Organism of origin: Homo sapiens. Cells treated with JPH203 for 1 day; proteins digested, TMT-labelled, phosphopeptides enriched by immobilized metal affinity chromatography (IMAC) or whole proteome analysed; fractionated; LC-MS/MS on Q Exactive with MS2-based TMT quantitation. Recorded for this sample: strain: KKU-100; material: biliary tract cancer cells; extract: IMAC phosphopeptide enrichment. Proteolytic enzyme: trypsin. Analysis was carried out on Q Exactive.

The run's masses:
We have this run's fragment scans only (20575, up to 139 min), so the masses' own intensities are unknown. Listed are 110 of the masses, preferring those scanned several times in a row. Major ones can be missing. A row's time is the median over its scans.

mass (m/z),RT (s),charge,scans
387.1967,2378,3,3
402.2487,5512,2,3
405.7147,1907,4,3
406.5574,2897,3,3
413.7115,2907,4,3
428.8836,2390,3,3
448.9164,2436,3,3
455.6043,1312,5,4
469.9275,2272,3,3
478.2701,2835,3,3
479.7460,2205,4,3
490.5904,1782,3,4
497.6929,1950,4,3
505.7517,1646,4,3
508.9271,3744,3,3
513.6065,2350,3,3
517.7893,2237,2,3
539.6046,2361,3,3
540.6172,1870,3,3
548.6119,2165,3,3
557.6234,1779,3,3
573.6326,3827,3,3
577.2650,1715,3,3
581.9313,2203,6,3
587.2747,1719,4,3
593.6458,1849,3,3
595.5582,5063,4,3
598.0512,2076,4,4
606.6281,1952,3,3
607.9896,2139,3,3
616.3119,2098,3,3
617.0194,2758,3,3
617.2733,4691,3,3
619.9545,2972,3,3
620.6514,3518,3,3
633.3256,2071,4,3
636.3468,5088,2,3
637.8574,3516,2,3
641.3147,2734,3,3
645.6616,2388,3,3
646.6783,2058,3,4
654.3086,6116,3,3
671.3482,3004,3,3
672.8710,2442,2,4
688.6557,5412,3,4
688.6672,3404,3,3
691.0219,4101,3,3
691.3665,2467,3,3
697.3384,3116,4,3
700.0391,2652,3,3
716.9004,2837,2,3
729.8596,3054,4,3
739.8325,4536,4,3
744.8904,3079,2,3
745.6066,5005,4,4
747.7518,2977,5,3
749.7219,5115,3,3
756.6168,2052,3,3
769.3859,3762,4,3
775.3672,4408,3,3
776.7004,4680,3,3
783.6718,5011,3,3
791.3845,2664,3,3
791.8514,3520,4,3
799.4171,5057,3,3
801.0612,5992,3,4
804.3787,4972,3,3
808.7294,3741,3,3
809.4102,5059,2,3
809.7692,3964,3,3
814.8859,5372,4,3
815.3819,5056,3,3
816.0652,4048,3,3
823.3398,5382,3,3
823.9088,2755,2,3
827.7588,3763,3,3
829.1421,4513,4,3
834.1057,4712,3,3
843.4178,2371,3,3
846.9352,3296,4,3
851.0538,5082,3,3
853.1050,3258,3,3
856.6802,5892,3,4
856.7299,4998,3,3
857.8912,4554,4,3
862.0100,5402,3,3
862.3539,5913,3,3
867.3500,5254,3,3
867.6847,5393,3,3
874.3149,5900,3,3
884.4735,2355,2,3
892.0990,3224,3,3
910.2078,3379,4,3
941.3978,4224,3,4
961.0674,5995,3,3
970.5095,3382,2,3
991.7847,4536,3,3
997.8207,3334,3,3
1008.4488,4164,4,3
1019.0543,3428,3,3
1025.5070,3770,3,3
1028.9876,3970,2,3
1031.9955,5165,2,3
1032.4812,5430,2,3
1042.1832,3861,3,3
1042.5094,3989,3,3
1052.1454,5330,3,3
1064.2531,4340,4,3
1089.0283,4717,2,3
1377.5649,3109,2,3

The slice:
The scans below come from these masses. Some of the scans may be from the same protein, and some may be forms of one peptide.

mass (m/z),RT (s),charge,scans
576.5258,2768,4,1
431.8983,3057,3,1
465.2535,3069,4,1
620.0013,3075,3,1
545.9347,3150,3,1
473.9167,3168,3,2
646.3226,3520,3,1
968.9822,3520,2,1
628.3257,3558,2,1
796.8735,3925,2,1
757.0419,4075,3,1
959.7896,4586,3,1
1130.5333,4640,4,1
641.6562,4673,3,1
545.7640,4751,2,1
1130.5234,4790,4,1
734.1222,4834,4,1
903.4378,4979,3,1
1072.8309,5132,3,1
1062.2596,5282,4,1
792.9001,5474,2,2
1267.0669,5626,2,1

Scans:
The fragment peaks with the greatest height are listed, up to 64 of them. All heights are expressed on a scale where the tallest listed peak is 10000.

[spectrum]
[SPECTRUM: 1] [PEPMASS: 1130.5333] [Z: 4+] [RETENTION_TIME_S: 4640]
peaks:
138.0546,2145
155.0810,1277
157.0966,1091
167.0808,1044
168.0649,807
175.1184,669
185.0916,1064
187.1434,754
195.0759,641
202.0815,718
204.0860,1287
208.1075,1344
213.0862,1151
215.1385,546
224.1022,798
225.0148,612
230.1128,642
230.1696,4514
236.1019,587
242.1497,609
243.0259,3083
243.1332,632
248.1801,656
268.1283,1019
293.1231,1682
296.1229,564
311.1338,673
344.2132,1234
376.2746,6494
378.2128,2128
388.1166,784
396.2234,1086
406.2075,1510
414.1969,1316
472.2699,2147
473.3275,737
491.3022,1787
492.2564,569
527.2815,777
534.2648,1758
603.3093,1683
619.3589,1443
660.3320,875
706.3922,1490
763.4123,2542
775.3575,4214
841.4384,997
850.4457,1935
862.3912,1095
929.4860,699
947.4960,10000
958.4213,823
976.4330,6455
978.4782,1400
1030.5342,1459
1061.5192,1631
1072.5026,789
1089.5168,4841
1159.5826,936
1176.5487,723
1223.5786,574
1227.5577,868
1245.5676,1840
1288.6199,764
Sequence: (tmt)-NQMGDSNISS(ph)PGLQPSTQLSNLGSTETLEEM(ox)PSGSQDK(tmt)
Match probability: 0.60
Other candidates: (tmt)-NQMGDSNISSPGLQPS(ph)TQLSNLGSTETLEEM(ox)PSGSQDK(tmt) (0.05); (tmt)-NQMGDSNISSPGLQPSTQLS(ph)NLGSTETLEEM(ox)PSGSQDK(tmt) (0.05); (tmt)-NQMGDSNISSPGLQPSTQLSNLGS(ph)TETLEEM(ox)PSGSQDK(tmt) (0.05)
Positional isomers that this scan does not fully resolve.
Source protein: mRNA-decapping enzyme 1A (DCP1A, Q9NPI6), if the peptide is right
Peak labels (first sequence): 155.0810 int(PG) | 157.0966 int(PS-CO) | 167.0808 int(PS-H2O) | 185.0916 int(PS) | 187.1434 int(TL-CO) | 202.0815 int(SN) | 215.1385 int(TL) | 230.1128 int(TQ) | 230.1696 intact tag | 242.1497 int(LQ) | 243.1332 int(LE) | 344.2132 b1 | 376.2746 y1 | 396.2234 int(PGLQ) | 414.1969 int(QPST) | 472.2699 b2 | 491.3022 y2 | 527.2815 int(PSTQL) | 603.3093 b3 | 619.3589 y3 | 660.3320 b4 | 706.3922 y4 | 763.4123 y5 | 775.3575 b5 | 850.4457 y6 | 862.3912 b6 | 929.4860 y7-H2O | 947.4960 y7 | 958.4213 b7-H2O | 976.4330 b7 | 1030.5342 y8-CH4SO | 1061.5192 a8 | 1089.5168 b8 | 1159.5826 y9-CH4SO | 1176.5487 b9 | 1223.5786 y9 | 1245.5676 b10-H3PO4 | 1288.6199 y10-CH4SO

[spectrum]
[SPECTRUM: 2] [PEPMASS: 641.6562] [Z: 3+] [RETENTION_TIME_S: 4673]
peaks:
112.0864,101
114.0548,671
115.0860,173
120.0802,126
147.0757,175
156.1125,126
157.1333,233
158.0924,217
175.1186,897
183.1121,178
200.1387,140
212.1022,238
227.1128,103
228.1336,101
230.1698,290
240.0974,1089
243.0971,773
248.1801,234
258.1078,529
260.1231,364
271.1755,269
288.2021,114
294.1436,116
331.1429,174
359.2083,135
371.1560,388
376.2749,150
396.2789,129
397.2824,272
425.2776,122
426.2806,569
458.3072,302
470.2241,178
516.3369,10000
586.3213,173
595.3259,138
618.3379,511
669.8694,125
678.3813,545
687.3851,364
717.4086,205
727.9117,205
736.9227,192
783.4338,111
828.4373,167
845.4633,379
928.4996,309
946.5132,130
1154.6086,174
Sequence: (ac)-AEQVALS(ph)RTQVC(cam)GILR
Match probability: 0.85
Other candidates: (ac)-AEQVALSRT(ph)QVC(cam)GILR (0.15)
Positional isomers that this scan does not fully resolve.
Source protein: Glucose-6-phosphate 1-dehydrogenase (G6PD, P11413)
Peak labels (first sequence): 112.0864 R-NH3 immonium | 114.0548 b1 | 158.0924 y1-NH3 | 175.1186 y1 | 243.0971 b2 | 271.1755 y2-NH3 | 288.2021 y2 | 331.1429 int(C(cam)GI) | 359.2083 y6^2 | 371.1560 b3 | 458.3072 y4 | 470.2241 b4 | 586.3213 y10-H3PO4^2 | 618.3379 y5 | 678.3813 y12-H3PO4^2 | 717.4086 y6 | 727.9117 y13-H3PO4^2 | 828.4373 y7-NH3 | 845.4633 y7 | 928.4996 y8-H2O | 946.5132 y8

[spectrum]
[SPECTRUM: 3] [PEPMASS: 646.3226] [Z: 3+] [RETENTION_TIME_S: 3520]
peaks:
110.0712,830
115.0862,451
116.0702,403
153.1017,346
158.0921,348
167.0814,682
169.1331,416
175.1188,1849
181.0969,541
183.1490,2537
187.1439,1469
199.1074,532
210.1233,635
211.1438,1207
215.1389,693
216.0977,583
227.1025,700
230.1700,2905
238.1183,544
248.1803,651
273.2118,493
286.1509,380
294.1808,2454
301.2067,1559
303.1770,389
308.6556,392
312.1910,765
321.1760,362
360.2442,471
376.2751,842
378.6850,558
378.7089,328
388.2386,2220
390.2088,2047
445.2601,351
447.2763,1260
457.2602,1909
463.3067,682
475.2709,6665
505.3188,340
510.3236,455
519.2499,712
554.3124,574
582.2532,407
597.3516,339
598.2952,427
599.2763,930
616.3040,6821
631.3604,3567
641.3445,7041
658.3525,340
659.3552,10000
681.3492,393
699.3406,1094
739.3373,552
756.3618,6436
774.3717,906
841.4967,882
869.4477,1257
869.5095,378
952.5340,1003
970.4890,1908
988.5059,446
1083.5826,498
Sequence: (tmt)-ASSPSPLTIGT(ph)PESQR
Match probability: 0.99
Source protein: mRNA-decapping enzyme 1A (DCP1A, Q9NPI6)
Peak labels: 158.0921 y1-NH3 | 175.1188 y1 | 183.1490 int(PL-CO) | 187.1439 int(LT-CO) | 199.1074 int(PE-CO) | 211.1438 int(PL) | 215.1389 int(LT) | 216.0977 int(SQ) | 227.1025 int(PE) | 230.1700 intact tag | 273.2118 a1 | 286.1509 y2-NH3 | 294.1808 int(PLT-H2O) | 301.2067 b1 | 303.1770 y2 | 308.6556 y5^2 | 312.1910 int(PLT) | 360.2442 a2 | 378.6850 y7-H3PO4^2 | 388.2386 b2 | 390.2088 y3 | 447.2763 a3 | 457.2602 b3-H2O | 475.2709 b3 | 519.2499 y4 | 554.3124 b4-H2O | 598.2952 y5-H2O | 599.2763 y5-NH3 | 616.3040 y5 | 631.3604 a5 | 641.3445 b5-H2O | 659.3552 b5 | 699.3406 y6-H3PO4 | 756.3618 y7-H3PO4 | 869.4477 y8-H3PO4 | 952.5340 b8-H2O | 970.4890 y9-H3PO4 | 1083.5826 y10-H3PO4

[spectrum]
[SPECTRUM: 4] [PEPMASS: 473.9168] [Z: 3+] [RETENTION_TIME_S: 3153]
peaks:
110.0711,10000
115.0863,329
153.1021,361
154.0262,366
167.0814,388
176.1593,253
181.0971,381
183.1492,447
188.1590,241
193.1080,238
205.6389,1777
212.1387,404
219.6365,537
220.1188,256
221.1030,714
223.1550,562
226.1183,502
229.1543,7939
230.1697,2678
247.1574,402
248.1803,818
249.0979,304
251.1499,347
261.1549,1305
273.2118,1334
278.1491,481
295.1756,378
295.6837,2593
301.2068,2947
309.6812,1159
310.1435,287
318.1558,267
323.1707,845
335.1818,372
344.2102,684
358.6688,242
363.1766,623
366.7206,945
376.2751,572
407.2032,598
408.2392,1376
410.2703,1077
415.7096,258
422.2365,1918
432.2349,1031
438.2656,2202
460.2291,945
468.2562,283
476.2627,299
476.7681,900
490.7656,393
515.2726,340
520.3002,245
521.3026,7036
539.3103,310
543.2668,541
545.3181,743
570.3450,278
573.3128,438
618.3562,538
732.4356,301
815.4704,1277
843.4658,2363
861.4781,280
Sequence: unidentified

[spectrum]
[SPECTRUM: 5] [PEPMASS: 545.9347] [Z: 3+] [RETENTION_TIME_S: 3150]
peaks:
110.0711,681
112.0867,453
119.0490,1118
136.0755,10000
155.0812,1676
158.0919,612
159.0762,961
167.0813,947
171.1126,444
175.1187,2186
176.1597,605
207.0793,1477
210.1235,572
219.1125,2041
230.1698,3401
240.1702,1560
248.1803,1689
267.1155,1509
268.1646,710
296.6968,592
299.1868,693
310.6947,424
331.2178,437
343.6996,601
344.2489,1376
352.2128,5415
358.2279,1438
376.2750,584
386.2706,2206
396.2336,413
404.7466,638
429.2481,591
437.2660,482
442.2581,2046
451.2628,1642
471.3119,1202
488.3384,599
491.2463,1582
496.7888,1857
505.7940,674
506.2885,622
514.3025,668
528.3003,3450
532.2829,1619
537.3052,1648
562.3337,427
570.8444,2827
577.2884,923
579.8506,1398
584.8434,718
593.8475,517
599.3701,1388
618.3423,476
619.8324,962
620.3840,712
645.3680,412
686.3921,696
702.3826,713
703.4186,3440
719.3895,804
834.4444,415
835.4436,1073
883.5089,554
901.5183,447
Sequence: (tmt)-RPHT(ph)PTPGIYMG
Match probability: 0.45
Source protein: Transformer-2 protein homolog beta (TRA2B, P62995), if the peptide is right
Peak labels: 110.0711 H immonium | 112.0867 R-NH3 immonium | 136.0755 Y immonium | 207.0793 y2 | 230.1698 intact tag | 268.1646 int(PGI) | 310.6947 b3^2 | 352.2128 b4-H3PO4^2 | 386.2706 b1 | 451.2628 b6-H3PO4^2 | 491.2463 b6-H2O^2 | 528.3003 b8-H3PO4^2 | 577.2884 b8^2 | 584.8434 b9-H3PO4^2 | 620.3840 b3 | 703.4186 b4-H3PO4 | 901.5183 b6-H3PO4

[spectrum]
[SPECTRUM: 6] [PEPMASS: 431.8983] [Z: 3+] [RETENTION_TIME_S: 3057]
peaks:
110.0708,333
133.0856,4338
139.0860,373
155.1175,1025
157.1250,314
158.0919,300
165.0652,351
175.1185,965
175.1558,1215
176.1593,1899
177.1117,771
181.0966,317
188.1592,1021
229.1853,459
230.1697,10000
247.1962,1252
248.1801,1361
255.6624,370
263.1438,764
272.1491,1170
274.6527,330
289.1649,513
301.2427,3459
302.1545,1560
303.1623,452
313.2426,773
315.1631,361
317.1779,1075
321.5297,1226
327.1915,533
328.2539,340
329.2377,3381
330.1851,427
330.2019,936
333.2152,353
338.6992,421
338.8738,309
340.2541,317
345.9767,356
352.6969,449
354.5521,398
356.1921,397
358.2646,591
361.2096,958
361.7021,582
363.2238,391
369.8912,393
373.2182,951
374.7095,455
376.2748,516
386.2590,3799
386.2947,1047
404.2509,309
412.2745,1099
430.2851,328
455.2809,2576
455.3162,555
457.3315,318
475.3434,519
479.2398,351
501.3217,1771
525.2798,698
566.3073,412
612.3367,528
Sequence: unassigned

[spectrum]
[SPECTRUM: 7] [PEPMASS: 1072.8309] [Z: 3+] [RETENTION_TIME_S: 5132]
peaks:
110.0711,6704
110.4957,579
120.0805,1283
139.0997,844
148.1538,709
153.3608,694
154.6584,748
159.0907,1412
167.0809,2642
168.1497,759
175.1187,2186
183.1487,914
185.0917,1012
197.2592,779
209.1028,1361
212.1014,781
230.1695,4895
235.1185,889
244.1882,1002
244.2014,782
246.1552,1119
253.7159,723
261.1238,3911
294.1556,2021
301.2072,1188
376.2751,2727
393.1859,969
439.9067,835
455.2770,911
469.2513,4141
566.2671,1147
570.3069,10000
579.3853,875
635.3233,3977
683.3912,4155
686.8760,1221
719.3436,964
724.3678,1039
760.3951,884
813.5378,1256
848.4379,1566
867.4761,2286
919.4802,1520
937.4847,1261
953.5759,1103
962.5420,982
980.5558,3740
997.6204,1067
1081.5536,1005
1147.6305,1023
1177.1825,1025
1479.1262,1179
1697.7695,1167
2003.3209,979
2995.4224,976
Sequence: (tmt)-AGPDLPSLPS(ph)HALEDEGWAAAAPSPGS(ph)AR
Match probability: 0.70
Other candidates: (tmt)-AGPDLPSLPSHALEDEGWAAAAPS(ph)PGS(ph)AR (0.15)
Positional isomers that this scan does not fully resolve.
Source protein: Cdc42 effector protein 4 (CDC42EP4, Q9H3Q1)
Peak labels (first sequence): 110.0711 H immonium | 159.0907 W immonium | 167.0809 int(PS-H2O) | 175.1187 y1 | 185.0917 int(PS) | 209.1028 int(HA) | 230.1695 intact tag | 246.1552 y2 | 301.2072 b1 | 455.2770 b3 | 469.2513 y5-H3PO4 | 570.3069 b4 | 683.3912 b5 | 724.3678 y8-H3PO4 | 867.4761 b7 | 937.4847 y11-H3PO4 | 962.5420 b8-H2O | 980.5558 b8

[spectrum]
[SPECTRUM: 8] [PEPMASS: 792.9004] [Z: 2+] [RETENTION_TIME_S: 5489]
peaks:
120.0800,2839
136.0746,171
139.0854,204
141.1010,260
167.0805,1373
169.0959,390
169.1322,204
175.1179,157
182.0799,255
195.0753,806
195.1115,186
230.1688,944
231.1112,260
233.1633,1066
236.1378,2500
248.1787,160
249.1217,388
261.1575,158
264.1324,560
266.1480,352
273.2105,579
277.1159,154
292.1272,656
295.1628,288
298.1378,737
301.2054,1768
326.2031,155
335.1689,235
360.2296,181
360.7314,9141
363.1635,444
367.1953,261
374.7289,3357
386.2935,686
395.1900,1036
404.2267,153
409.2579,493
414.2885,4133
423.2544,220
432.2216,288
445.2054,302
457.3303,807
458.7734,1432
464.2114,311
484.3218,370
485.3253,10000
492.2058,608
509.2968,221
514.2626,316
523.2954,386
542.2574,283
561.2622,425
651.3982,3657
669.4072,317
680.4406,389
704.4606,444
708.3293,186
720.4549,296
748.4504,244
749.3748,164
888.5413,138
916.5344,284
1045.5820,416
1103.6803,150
Sequence: unknown

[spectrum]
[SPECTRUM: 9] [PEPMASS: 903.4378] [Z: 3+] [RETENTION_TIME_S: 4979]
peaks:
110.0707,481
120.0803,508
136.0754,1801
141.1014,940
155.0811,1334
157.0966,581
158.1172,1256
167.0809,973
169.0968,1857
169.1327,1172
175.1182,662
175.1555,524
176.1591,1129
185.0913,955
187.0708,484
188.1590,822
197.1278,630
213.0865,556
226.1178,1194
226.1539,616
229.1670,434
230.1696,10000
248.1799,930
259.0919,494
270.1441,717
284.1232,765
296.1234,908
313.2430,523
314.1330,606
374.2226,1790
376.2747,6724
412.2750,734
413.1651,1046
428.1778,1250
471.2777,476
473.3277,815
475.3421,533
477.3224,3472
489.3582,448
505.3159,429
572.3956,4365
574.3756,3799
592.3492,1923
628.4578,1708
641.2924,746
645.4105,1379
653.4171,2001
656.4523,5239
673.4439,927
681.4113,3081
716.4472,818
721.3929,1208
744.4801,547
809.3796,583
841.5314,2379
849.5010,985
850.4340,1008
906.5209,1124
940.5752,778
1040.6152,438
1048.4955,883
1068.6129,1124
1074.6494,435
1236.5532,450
Sequence: unassigned

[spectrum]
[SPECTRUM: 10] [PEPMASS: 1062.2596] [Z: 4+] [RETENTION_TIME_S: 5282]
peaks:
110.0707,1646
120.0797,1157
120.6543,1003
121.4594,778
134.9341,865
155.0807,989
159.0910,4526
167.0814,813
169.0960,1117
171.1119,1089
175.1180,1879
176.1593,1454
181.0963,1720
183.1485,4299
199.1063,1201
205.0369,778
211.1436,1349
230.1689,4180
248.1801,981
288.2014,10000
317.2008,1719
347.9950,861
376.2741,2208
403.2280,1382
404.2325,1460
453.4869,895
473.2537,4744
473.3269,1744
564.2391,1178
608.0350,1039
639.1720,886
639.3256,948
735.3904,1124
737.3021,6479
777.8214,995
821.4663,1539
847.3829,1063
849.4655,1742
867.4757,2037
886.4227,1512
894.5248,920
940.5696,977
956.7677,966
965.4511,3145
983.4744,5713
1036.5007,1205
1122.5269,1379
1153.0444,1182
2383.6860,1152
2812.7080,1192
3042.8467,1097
Sequence: (tmt)-SSS(ph)PSPLPTLGPLWGTN(deam)GDGDETAEK(tmt)EPPAAEDDIR
Match probability: 0.60
Other candidates: (tmt)-SSS(ph)PSPLPTLGPLWGTNGDGDETAEK(tmt)EPPAAEDDIR selected as M+1 (0.25)
The extra dalton could be deamidation or an isotope peak.
Source protein: GRB10-interacting GYF protein 1 (GIGYF1, O75420)
Peak labels (first sequence): 155.0807 int(GP) | 159.0910 W immonium | 169.0960 int(PA) | 171.1119 int(LG) | 175.1180 y1 | 181.0963 int(PT-H2O) | 183.1485 int(PL-CO) | 199.1063 int(PT) | 211.1436 int(PL) | 230.1689 intact tag | 288.2014 y2 | 317.2008 b1 | 403.2280 y3 | 404.2325 b2 | 473.2537 b3-H3PO4 | 735.3904 y11^2 | 737.3021 b5-H2O | 867.4757 b7-H3PO4 | 886.4227 y8 | 965.4511 b7 | 983.4744 y9 | 1036.5007 y17^2 | 1122.5269 y19^2

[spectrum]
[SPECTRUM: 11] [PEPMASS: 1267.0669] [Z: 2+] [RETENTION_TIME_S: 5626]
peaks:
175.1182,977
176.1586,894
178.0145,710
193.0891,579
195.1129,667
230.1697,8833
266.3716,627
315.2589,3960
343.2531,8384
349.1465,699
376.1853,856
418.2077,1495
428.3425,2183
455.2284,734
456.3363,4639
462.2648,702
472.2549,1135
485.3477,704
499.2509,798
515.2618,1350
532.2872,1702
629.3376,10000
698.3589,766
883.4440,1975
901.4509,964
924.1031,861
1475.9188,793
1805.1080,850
Sequence: (tmt)-LLPS(ph)VWSESEDGAGS(ph)PPPYR
Match probability: 0.50
Other candidates: (tmt)-LLPSVWS(ph)ESEDGAGS(ph)PPPYR (0.20); (tmt)-LLPSVWSES(ph)EDGAGS(ph)PPPYR (0.15)
Positional isomers that this scan does not fully resolve.
Source protein: Methyl-CpG-binding domain protein 1 (MBD1, Q9UIS9)
Peak labels (first sequence): 175.1182 y1 | 195.1129 int(PP) | 230.1697 intact tag | 315.2589 a1 | 343.2531 b1 | 418.2077 y3-NH3 | 428.3425 a2 | 455.2284 int(PPPY) | 456.3363 b2 | 515.2618 y4-NH3 | 532.2872 y4 | 629.3376 y5 | 698.3589 y6-H3PO4 | 883.4440 y9-H3PO4

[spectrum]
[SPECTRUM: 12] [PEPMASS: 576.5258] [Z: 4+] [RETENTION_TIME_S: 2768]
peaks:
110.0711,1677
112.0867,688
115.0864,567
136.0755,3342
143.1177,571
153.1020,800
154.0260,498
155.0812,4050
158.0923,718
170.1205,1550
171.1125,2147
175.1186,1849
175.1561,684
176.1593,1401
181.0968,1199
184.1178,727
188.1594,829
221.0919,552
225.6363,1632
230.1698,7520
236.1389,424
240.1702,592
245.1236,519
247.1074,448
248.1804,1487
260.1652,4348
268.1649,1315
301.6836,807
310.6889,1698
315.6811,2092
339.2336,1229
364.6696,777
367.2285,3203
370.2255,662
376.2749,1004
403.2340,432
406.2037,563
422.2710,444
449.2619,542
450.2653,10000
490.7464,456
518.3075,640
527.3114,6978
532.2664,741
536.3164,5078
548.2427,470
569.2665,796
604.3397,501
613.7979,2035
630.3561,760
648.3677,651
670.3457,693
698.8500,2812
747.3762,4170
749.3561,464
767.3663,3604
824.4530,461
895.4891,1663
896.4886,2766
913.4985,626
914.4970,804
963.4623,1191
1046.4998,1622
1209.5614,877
Sequence: (tmt)-HT(ph)PTPGIYM(ox)GRPTYGSSR
Match probability: 0.85
Source protein: Transformer-2 protein homolog beta (TRA2B, P62995)
Peak labels: 110.0711 H immonium | 112.0867 R-NH3 immonium | 136.0755 Y immonium | 158.0923 y1-NH3 | 175.1186 y1 | 184.1178 b1^2 | 225.6363 b2-H3PO4^2 | 230.1698 intact tag | 245.1236 y2-NH3 | 268.1649 int(PGI) | 339.2336 a1 | 364.6696 b4-H2O^2 | 367.2285 b1 | 406.2037 y4 | 450.2653 b2-H3PO4 | 490.7464 y9^2 | 548.2427 b2 | 569.2665 y5 | 648.3677 b4-H3PO4 | 749.3561 y7-H2O | 767.3663 y7 | 963.4623 y9-NH3

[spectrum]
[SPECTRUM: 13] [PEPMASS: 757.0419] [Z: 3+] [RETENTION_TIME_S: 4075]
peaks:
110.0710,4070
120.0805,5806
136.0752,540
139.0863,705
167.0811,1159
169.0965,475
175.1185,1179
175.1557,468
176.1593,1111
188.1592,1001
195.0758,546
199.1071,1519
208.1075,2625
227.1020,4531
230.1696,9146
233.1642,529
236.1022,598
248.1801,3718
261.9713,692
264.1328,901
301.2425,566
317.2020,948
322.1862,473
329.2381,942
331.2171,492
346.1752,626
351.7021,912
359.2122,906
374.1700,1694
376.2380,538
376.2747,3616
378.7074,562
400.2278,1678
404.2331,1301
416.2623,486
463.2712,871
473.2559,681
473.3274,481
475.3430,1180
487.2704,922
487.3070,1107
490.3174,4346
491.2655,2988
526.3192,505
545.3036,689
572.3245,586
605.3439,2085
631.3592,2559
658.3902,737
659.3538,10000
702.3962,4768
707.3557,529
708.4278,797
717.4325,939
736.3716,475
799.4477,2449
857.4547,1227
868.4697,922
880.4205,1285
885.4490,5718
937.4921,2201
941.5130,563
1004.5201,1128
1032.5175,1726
Sequence: (tmt)-SSSPAPEFLASS(ph)PPDNK(tmt)
Match probability: 0.80
Other candidates: (tmt)-SSSPAPEFLAS(ph)SPPDNK(tmt) (0.15)
Positional isomers that this scan does not fully resolve.
Source protein: FERM, ARHGEF and pleckstrin domain-containing protein 1 (FARP1, Q9Y4F1)
Peak labels (first sequence): 120.0805 F immonium | 169.0965 int(PA) | 199.1071 int(PE-CO) | 227.1020 int(PE) | 230.1696 intact tag | 317.2020 b1 | 351.7021 y4^2 | 374.1700 int(PEF) | 376.2380 a2 | 376.2747 y1 | 400.2278 y5^2 | 404.2331 b2 | 463.2712 a3 | 473.2559 b3-H2O | 490.3174 y2 | 491.2655 b3 | 605.3439 y3 | 631.3592 a5 | 659.3538 b5 | 702.3962 y4 | 799.4477 y5 | 857.4547 a7 | 868.4697 y6-H3PO4 | 885.4490 b7 | 1004.5201 a8 | 1032.5175 b8

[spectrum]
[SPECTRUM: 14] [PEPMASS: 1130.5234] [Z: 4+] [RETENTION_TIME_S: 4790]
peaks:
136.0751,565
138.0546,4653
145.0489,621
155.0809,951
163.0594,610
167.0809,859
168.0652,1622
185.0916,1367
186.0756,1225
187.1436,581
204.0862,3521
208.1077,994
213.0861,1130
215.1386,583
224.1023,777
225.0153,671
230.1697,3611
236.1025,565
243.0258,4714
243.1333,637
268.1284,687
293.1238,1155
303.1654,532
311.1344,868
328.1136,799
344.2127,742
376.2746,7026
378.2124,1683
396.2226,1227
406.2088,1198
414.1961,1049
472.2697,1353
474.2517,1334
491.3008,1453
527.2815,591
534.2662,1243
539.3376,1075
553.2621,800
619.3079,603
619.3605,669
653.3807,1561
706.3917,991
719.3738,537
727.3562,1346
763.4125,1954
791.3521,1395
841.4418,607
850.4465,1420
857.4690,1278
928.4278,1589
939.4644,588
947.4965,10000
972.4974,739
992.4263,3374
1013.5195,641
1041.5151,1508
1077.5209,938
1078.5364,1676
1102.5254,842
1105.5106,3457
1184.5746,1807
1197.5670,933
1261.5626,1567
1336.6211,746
Sequence: (tmt)-NQM(ox)GDSNISS(ph)PGLQPSTQLSNLGSTETLEEMPSGSQDK(tmt)
Match probability: 0.55
Other candidates: (tmt)-NQM(ox)GDSNIS(ph)SPGLQPSTQLSNLGSTETLEEMPSGSQDK(tmt) (0.10); (tmt)-NQM(ox)GDSNISSPGLQPS(ph)TQLSNLGSTETLEEMPSGSQDK(tmt) (0.05)
Positional isomers that this scan does not fully resolve.
Source protein: mRNA-decapping enzyme 1A (DCP1A, Q9NPI6), if the peptide is right
Peak labels (first sequence): 155.0809 int(PG) | 167.0809 int(PS-H2O) | 185.0916 int(PS) | 187.1436 int(TL-CO) | 215.1386 int(TL) | 230.1697 intact tag | 243.1333 int(LE) | 344.2127 b1 | 376.2746 y1 | 396.2226 int(PGLQ) | 414.1961 int(QPST) | 472.2697 b2 | 474.2517 y7^2 | 491.3008 y2 | 527.2815 int(PSTQL) | 619.3079 b3 | 619.3605 y3 | 706.3917 y4 | 727.3562 b5-CH4SO | 763.4125 y5 | 791.3521 b5 | 850.4465 y6 | 928.4278 b7-CH4SO | 947.4965 y7 | 992.4263 b7 | 1041.5151 b8-CH4SO | 1077.5209 a8 | 1078.5364 y8 | 1105.5106 b8 | 1261.5626 b10-H3PO4 | 1336.6211 y10

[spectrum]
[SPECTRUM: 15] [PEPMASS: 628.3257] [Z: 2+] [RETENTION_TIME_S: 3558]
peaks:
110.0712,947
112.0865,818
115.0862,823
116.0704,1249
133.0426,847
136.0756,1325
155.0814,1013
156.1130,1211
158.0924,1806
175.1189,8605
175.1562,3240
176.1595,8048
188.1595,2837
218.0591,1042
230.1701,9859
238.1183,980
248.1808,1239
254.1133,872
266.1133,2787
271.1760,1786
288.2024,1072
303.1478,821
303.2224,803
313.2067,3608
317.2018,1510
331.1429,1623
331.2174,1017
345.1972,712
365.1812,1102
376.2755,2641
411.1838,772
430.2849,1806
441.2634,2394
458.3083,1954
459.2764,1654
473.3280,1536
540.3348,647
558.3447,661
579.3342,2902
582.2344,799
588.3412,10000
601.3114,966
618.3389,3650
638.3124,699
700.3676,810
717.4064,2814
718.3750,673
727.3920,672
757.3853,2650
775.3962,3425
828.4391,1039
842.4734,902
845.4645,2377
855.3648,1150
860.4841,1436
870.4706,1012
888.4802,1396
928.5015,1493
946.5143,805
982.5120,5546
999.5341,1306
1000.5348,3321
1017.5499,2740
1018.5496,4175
Relative to scan 2, this peptide measures about 667.31 Da lighter. Shared peaks include scan 2's y1, y2, y4, y5, y6 and y7.
Sequence: (tmt)-T(ph)QVC(cam)GILR
Match probability: 0.99
Source protein: Glucose-6-phosphate 1-dehydrogenase (G6PD, P11413)
Peak labels: 112.0865 R-NH3 immonium | 133.0426 C(cam) immonium | 158.0924 y1-NH3 | 175.1189 y1 | 230.1701 intact tag | 271.1760 y2-NH3 | 288.2024 y2 | 331.1429 int(C(cam)GI) | 411.1838 b1 | 441.2634 b2-H3PO4 | 458.3083 y4 | 540.3348 b3-H3PO4 | 579.3342 precursor-H3PO4^2 | 601.3114 y5-NH3 | 618.3389 y5 | 638.3124 b3 | 700.3676 b4-H3PO4 | 717.4064 y6 | 757.3853 b5-H3PO4 | 828.4391 y7-NH3 | 845.4645 y7 | 855.3648 b5 | 870.4706 b6-H3PO4

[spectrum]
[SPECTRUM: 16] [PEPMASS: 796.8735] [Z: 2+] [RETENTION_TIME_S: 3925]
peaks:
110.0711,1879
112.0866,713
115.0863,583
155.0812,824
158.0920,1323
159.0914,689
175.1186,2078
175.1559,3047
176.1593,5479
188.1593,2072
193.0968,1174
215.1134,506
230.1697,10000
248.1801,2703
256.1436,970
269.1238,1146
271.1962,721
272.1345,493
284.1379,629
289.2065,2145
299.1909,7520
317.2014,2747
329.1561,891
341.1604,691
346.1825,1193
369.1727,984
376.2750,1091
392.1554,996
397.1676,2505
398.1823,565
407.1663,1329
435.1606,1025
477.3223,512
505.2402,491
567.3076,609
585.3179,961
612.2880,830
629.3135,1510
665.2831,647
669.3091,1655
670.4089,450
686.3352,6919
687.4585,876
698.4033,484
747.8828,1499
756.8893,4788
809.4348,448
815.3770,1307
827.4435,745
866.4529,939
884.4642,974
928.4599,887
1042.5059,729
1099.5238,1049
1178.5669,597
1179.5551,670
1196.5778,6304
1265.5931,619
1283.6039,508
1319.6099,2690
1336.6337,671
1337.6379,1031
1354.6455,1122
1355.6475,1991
Sequence: (tmt)-S(ph)PGNLEGPWGGGR
Match probability: 0.99
Source protein: Putative GTP-binding protein 6 (GTPBP6, O43824)
Peak labels: 112.0866 R-NH3 immonium | 158.0920 y1-NH3 | 159.0914 W immonium | 175.1186 y1 | 215.1134 y2-NH3 | 230.1697 intact tag | 269.1238 int(PGN) | 272.1345 y3-NH3 | 329.1561 y4-NH3 | 341.1604 int(GPW) | 346.1825 y4 | 369.1727 a1 | 397.1676 b1 | 398.1823 int(GPWG) | 567.3076 b4-H3PO4 | 612.2880 y6-NH3 | 629.3135 y6 | 665.2831 b4 | 669.3091 y7-NH3 | 686.3352 y7 | 747.8828 precursor-H3PO4^2 | 809.4348 b6-H3PO4 | 815.3770 y8 | 866.4529 b7-H3PO4 | 928.4599 y9 | 1042.5059 y10 | 1099.5238 y11 | 1178.5669 y12-H2O | 1179.5551 y12-NH3 | 1196.5778 y12

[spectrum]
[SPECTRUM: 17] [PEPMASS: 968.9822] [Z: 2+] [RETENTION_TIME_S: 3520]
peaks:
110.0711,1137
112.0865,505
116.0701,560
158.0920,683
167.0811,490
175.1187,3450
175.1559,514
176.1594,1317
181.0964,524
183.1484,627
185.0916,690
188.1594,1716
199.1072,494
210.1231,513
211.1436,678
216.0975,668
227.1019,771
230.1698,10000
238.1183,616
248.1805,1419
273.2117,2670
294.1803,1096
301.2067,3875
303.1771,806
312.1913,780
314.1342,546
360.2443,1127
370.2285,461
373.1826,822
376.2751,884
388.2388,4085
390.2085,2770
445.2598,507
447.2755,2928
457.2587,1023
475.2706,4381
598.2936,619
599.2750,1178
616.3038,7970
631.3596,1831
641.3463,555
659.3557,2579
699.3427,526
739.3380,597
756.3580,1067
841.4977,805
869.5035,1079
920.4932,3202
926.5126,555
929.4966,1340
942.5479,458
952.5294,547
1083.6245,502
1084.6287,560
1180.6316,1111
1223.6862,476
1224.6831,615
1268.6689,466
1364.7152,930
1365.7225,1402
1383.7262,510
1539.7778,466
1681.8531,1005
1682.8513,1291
The same neutral mass as scan 3, at another charge and at about the same time. Recurring here: that scan's b1, b2, b3, b5, y1, y2, y3 and y5.
Sequence: (tmt)-ASSPSPLTIGT(ph)PESQR
Match probability: 0.99
Source protein: mRNA-decapping enzyme 1A (DCP1A, Q9NPI6)
Peak labels: 112.0865 R-NH3 immonium | 158.0920 y1-NH3 | 167.0811 int(SP-H2O) | 175.1187 y1 | 183.1484 int(PL-CO) | 185.0916 int(SP) | 199.1072 int(PE-CO) | 211.1436 int(PL) | 216.0975 int(SQ) | 227.1019 int(PE) | 230.1698 intact tag | 273.2117 a1 | 294.1803 int(PLT-H2O) | 301.2067 b1 | 303.1771 y2 | 312.1913 int(PLT) | 314.1342 int(PES) | 360.2443 a2 | 370.2285 b2-H2O | 373.1826 y3-NH3 | 388.2388 b2 | 390.2085 y3 | 447.2755 a3 | 457.2587 b3-H2O | 475.2706 b3 | 598.2936 y5-H2O | 599.2750 y5-NH3 | 616.3038 y5 | 631.3596 a5 | 641.3463 b5-H2O | 659.3557 b5 | 699.3427 y6-H3PO4 | 756.3580 y7-H3PO4 | 952.5294 b8-H2O | 1083.6245 b9 | 1084.6287 b9 13C | 1180.6316 y11-H3PO4 | 1223.6862 b11-H3PO4 | 1224.6831 b11-H3PO4 13C | 1364.7152 y13-H3PO4 | 1365.7225 y13-H3PO4 13C

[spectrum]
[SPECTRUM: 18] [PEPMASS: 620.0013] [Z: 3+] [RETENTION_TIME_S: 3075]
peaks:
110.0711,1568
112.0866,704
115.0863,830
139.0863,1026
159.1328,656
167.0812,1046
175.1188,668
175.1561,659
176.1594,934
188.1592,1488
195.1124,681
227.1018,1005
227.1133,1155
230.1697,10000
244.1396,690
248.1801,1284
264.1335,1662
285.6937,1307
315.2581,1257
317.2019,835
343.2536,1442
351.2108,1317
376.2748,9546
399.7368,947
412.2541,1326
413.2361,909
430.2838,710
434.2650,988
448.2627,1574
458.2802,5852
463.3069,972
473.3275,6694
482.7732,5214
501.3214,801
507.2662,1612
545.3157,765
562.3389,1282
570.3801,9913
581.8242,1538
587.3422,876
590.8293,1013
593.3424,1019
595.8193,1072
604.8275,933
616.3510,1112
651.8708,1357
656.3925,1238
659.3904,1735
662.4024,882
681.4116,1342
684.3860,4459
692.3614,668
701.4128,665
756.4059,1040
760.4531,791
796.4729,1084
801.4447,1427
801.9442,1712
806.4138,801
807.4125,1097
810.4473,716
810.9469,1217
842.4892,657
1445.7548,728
Sequence: (tmt)-IDSRPPS(ph)PEPPK(tmt)
Match probability: 0.99
Source protein: Zinc finger homeobox protein 3 (ZFHX3, Q15911)
Peak labels: 112.0866 R-NH3 immonium | 195.1124 int(PP) | 227.1018 int(PE) | 230.1697 intact tag | 244.1396 int(SR) | 285.6937 y3^2 | 315.2581 a1 | 343.2536 b1 | 351.2108 b4^2 | 376.2748 y1 | 399.7368 b5^2 | 430.2838 a2 | 448.2627 b6^2 | 458.2802 b2 | 473.3275 y2 | 482.7732 b7-H3PO4^2 | 545.3157 b3 | 570.3801 y3 | 587.3422 precursor-H3PO4^3 | 595.8193 b9-H3PO4^2 | 651.8708 y10-H3PO4^2 | 681.4116 y4-H2O | 684.3860 b4-NH3 | 701.4128 b4 | 796.4729 y5

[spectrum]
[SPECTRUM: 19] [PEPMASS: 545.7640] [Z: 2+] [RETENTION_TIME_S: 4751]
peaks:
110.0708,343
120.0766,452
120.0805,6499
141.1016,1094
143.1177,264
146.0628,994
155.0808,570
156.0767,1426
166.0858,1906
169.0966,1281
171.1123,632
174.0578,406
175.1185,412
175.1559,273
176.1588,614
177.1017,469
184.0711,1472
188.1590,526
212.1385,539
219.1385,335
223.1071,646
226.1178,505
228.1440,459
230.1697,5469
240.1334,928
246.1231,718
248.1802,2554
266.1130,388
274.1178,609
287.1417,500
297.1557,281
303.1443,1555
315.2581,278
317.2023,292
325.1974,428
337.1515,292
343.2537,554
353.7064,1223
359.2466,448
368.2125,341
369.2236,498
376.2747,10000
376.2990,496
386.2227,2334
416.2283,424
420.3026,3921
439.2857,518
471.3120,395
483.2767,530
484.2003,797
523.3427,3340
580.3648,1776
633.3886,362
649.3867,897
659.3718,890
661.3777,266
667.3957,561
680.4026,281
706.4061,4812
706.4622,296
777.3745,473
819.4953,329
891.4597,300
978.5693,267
Sequence: (ac)-MLGS(ph)GFK(tmt)
Match probability: 0.99
Source protein: IST1 homolog (IST1, P53990)
Peak labels: 120.0805 F immonium | 143.1177 int(LG-CO) | 146.0628 a1 | 171.1123 int(LG) | 174.0578 b1 | 230.1697 intact tag | 287.1417 b2 | 325.1974 y4-H3PO4^2 | 353.7064 y5-H3PO4^2 | 359.2466 y1-NH3 | 376.2747 y1 | 523.3427 y2 | 580.3648 y3 | 649.3867 y4-H3PO4 | 706.4061 y5-H3PO4 | 819.4953 y6-H3PO4

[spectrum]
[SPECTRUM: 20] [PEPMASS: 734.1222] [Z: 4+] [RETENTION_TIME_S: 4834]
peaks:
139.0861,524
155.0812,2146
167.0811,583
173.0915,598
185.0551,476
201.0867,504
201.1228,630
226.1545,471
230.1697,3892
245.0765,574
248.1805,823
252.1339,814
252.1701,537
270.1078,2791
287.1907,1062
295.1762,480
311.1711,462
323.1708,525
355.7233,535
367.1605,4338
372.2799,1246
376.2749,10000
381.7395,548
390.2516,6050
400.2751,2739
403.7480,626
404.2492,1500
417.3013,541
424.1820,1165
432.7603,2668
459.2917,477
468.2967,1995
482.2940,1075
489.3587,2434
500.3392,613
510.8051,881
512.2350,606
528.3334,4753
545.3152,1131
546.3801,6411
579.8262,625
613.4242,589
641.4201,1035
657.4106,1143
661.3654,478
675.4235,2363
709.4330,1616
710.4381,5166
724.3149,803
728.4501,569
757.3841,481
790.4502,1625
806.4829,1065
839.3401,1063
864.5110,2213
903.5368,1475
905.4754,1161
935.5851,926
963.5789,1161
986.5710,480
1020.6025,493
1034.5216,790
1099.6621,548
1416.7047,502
Sequence: (tmt)-GIQLS(ph)PGVGSSAGPPGDLEDDEGLK(tmt)
Match probability: 0.99
Source protein: GRB10-interacting GYF protein 1 (GIGYF1, O75420)
Peak labels: 155.0812 int(PG) | 230.1697 intact tag | 245.0765 int(ED) | 252.1339 int(GPP) | 270.1078 int(PGD) | 287.1907 b1 | 311.1711 int(PGVG) | 323.1708 int(AGPP) | 367.1605 int(PPGD) | 372.2799 a2 | 376.2749 y1 | 400.2751 b2 | 489.3587 y2 | 500.3392 a3 | 512.2350 int(PGDLE) | 528.3334 b3 | 546.3801 y3 | 613.4242 a4 | 641.4201 b4 | 657.4106 y4-H2O | 675.4235 y4 | 710.4381 b5-H3PO4 | 757.3841 y12^2 | 790.4502 y5 | 864.5110 b7-H3PO4 | 905.4754 b6 | 963.5789 b8-H3PO4 | 1020.6025 b9-H3PO4 | 1034.5216 y7 | 1416.7047 y11

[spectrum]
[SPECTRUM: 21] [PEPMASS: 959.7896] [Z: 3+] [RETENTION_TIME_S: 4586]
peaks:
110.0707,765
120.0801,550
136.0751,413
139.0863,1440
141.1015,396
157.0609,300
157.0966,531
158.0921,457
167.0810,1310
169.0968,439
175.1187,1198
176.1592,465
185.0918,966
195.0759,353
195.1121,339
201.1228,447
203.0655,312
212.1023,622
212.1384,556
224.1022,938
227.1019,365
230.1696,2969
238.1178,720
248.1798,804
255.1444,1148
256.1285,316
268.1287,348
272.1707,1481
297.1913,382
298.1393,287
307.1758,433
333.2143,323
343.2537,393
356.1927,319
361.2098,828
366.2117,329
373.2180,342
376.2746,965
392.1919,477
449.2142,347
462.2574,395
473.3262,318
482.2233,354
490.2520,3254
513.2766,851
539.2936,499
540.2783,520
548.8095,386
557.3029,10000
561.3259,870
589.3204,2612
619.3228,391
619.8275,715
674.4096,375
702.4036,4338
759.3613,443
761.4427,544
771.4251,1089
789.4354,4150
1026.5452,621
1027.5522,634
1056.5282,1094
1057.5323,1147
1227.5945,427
Sequence: (tmt)-MEVLSPAS(ph)PGGLSDGNPSLSDPSTPR
Match probability: 0.95
Source protein: Myb/SANT-like DNA-binding domain-containing protein 2 (MSANTD2, Q6P1R3)
Peak labels: 141.1015 int(PA-CO) | 157.0966 int(SP-CO) | 158.0921 y1-NH3 | 167.0810 int(SP-H2O) | 169.0968 int(PA) | 175.1187 y1 | 185.0918 int(SP) | 201.1228 int(LS) | 203.0655 int(SD) | 212.1023 int(NP) | 230.1696 intact tag | 238.1178 int(SPA-H2O) | 255.1444 y2-NH3 | 256.1285 int(SPA) | 272.1707 y2 | 333.2143 a1 | 356.1927 y3-NH3 | 361.2098 b1 | 373.2180 y3 | 462.2574 a2 | 490.2520 b2 | 539.2936 y5-H2O | 540.2783 y5-NH3 | 557.3029 y5 | 561.3259 a3 | 589.3204 b3 | 674.4096 a4 | 702.4036 b4 | 759.3613 y7 | 761.4427 a5 | 771.4251 b5-H2O | 789.4354 b5 | 1026.5452 b8-H3PO4 | 1027.5522 b8-H3PO4 13C | 1056.5282 y10 | 1057.5323 y10 13C | 1227.5945 y12

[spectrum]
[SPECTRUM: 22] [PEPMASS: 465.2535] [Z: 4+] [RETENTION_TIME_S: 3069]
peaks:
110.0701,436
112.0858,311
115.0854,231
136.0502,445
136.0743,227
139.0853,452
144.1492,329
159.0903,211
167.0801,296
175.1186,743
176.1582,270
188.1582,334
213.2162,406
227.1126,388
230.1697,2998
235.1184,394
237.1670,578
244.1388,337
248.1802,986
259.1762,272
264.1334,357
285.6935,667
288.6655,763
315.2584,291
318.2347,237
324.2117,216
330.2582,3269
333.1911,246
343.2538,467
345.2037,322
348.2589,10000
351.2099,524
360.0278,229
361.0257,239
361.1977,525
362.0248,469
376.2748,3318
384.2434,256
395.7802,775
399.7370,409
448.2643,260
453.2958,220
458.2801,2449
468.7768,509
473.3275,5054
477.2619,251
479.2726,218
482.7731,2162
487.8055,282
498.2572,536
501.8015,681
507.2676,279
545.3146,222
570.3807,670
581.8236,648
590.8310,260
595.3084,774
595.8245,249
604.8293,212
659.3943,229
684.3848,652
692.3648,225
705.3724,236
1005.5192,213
The same neutral mass as scan 18, in a different charge state and at about the same time. Shared peaks include that scan's b3, b4^2, b5^2, b6^2, y1, y2, y3 and y3^2.
Sequence: (tmt)-IDSRPPS(ph)PEPPK(tmt)
Match probability: 0.99
Source protein: Zinc finger homeobox protein 3 (ZFHX3, Q15911)
Peak labels: 112.0858 R-NH3 immonium | 230.1697 intact tag | 237.1670 y2^2 | 285.6935 y3^2 | 315.2584 a1 | 343.2538 b1 | 351.2099 b4^2 | 376.2748 y1 | 399.7370 b5^2 | 448.2643 b6^2 | 458.2801 b2 | 473.3275 y2 | 482.7731 b7-H3PO4^2 | 545.3146 b3 | 570.3807 y3 | 595.8245 b9-H3PO4^2 | 684.3848 b4-NH3

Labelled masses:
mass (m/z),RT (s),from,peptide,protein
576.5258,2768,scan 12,(tmt)-HT(ph)PTPGIYM(ox)GRPTYGSSR,TRA2B
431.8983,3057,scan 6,unknown,-
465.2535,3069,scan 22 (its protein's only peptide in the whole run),(tmt)-IDSRPPS(ph)PEPPK(tmt),ZFHX3 (rests on one peptide)
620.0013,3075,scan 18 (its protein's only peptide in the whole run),(tmt)-IDSRPPS(ph)PEPPK(tmt),ZFHX3 (rests on one peptide)
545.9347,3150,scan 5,(tmt)-RPHT(ph)PTPGIYMG (only a guess),"TRA2B, if the peptide is right"
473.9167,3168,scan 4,unknown,-
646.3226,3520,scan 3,(tmt)-ASSPSPLTIGT(ph)PESQR,DCP1A
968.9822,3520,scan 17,(tmt)-ASSPSPLTIGT(ph)PESQR,DCP1A
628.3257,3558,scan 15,(tmt)-T(ph)QVC(cam)GILR,G6PD
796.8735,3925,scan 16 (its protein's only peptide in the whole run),(tmt)-S(ph)PGNLEGPWGGGR,GTPBP6 (rests on one peptide)
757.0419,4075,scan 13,(tmt)-SSSPAPEFLASS(ph)PPDNK(tmt) (site uncertain),FARP1
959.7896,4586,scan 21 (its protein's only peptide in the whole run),(tmt)-MEVLSPAS(ph)PGGLSDGNPSLSDPSTPR,MSANTD2 (rests on one peptide)
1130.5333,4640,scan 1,(tmt)-NQMGDSNISS(ph)PGLQPSTQLSNLGSTETLEEM(ox)PSGSQDK(tmt) (uncertain),"DCP1A, if the peptide is right"
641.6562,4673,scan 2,(ac)-AEQVALS(ph)RTQVC(cam)GILR (site uncertain),G6PD
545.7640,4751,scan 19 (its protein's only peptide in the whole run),(ac)-MLGS(ph)GFK(tmt),IST1 (rests on one peptide)
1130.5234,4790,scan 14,(tmt)-NQM(ox)GDSNISS(ph)PGLQPSTQLSNLGSTETLEEMPSGSQDK(tmt) (uncertain),"DCP1A, if the peptide is right"
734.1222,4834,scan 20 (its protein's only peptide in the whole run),(tmt)-GIQLS(ph)PGVGSSAGPPGDLEDDEGLK(tmt),GIGYF1 (rests on one peptide)
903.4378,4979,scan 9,unknown,-
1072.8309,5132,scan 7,(tmt)-AGPDLPSLPS(ph)HALEDEGWAAAAPSPGS(ph)AR (site uncertain),CDC42EP4
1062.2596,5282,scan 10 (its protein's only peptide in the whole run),(tmt)-SSS(ph)PSPLPTLGPLWGTN(deam)GDGDETAEK(tmt)EPPAAEDDIR (uncertain),GIGYF1 (rests on one peptide)
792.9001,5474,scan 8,unknown,-
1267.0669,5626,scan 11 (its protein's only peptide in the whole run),(tmt)-LLPS(ph)VWSESEDGAGS(ph)PPPYR (site uncertain),MBD1 (rests on one peptide)

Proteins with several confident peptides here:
- Scans 2 and 15: 2 peptides of Glucose-6-phosphate 1-dehydrogenase (G6PD, P11413). These scans cover residues 2-17 of its 515 residues.
- Scans 10 and 20: 2 peptides of GRB10-interacting GYF protein 1 (GIGYF1, O75420). These scans cover residues 366-426 of its 1035 residues.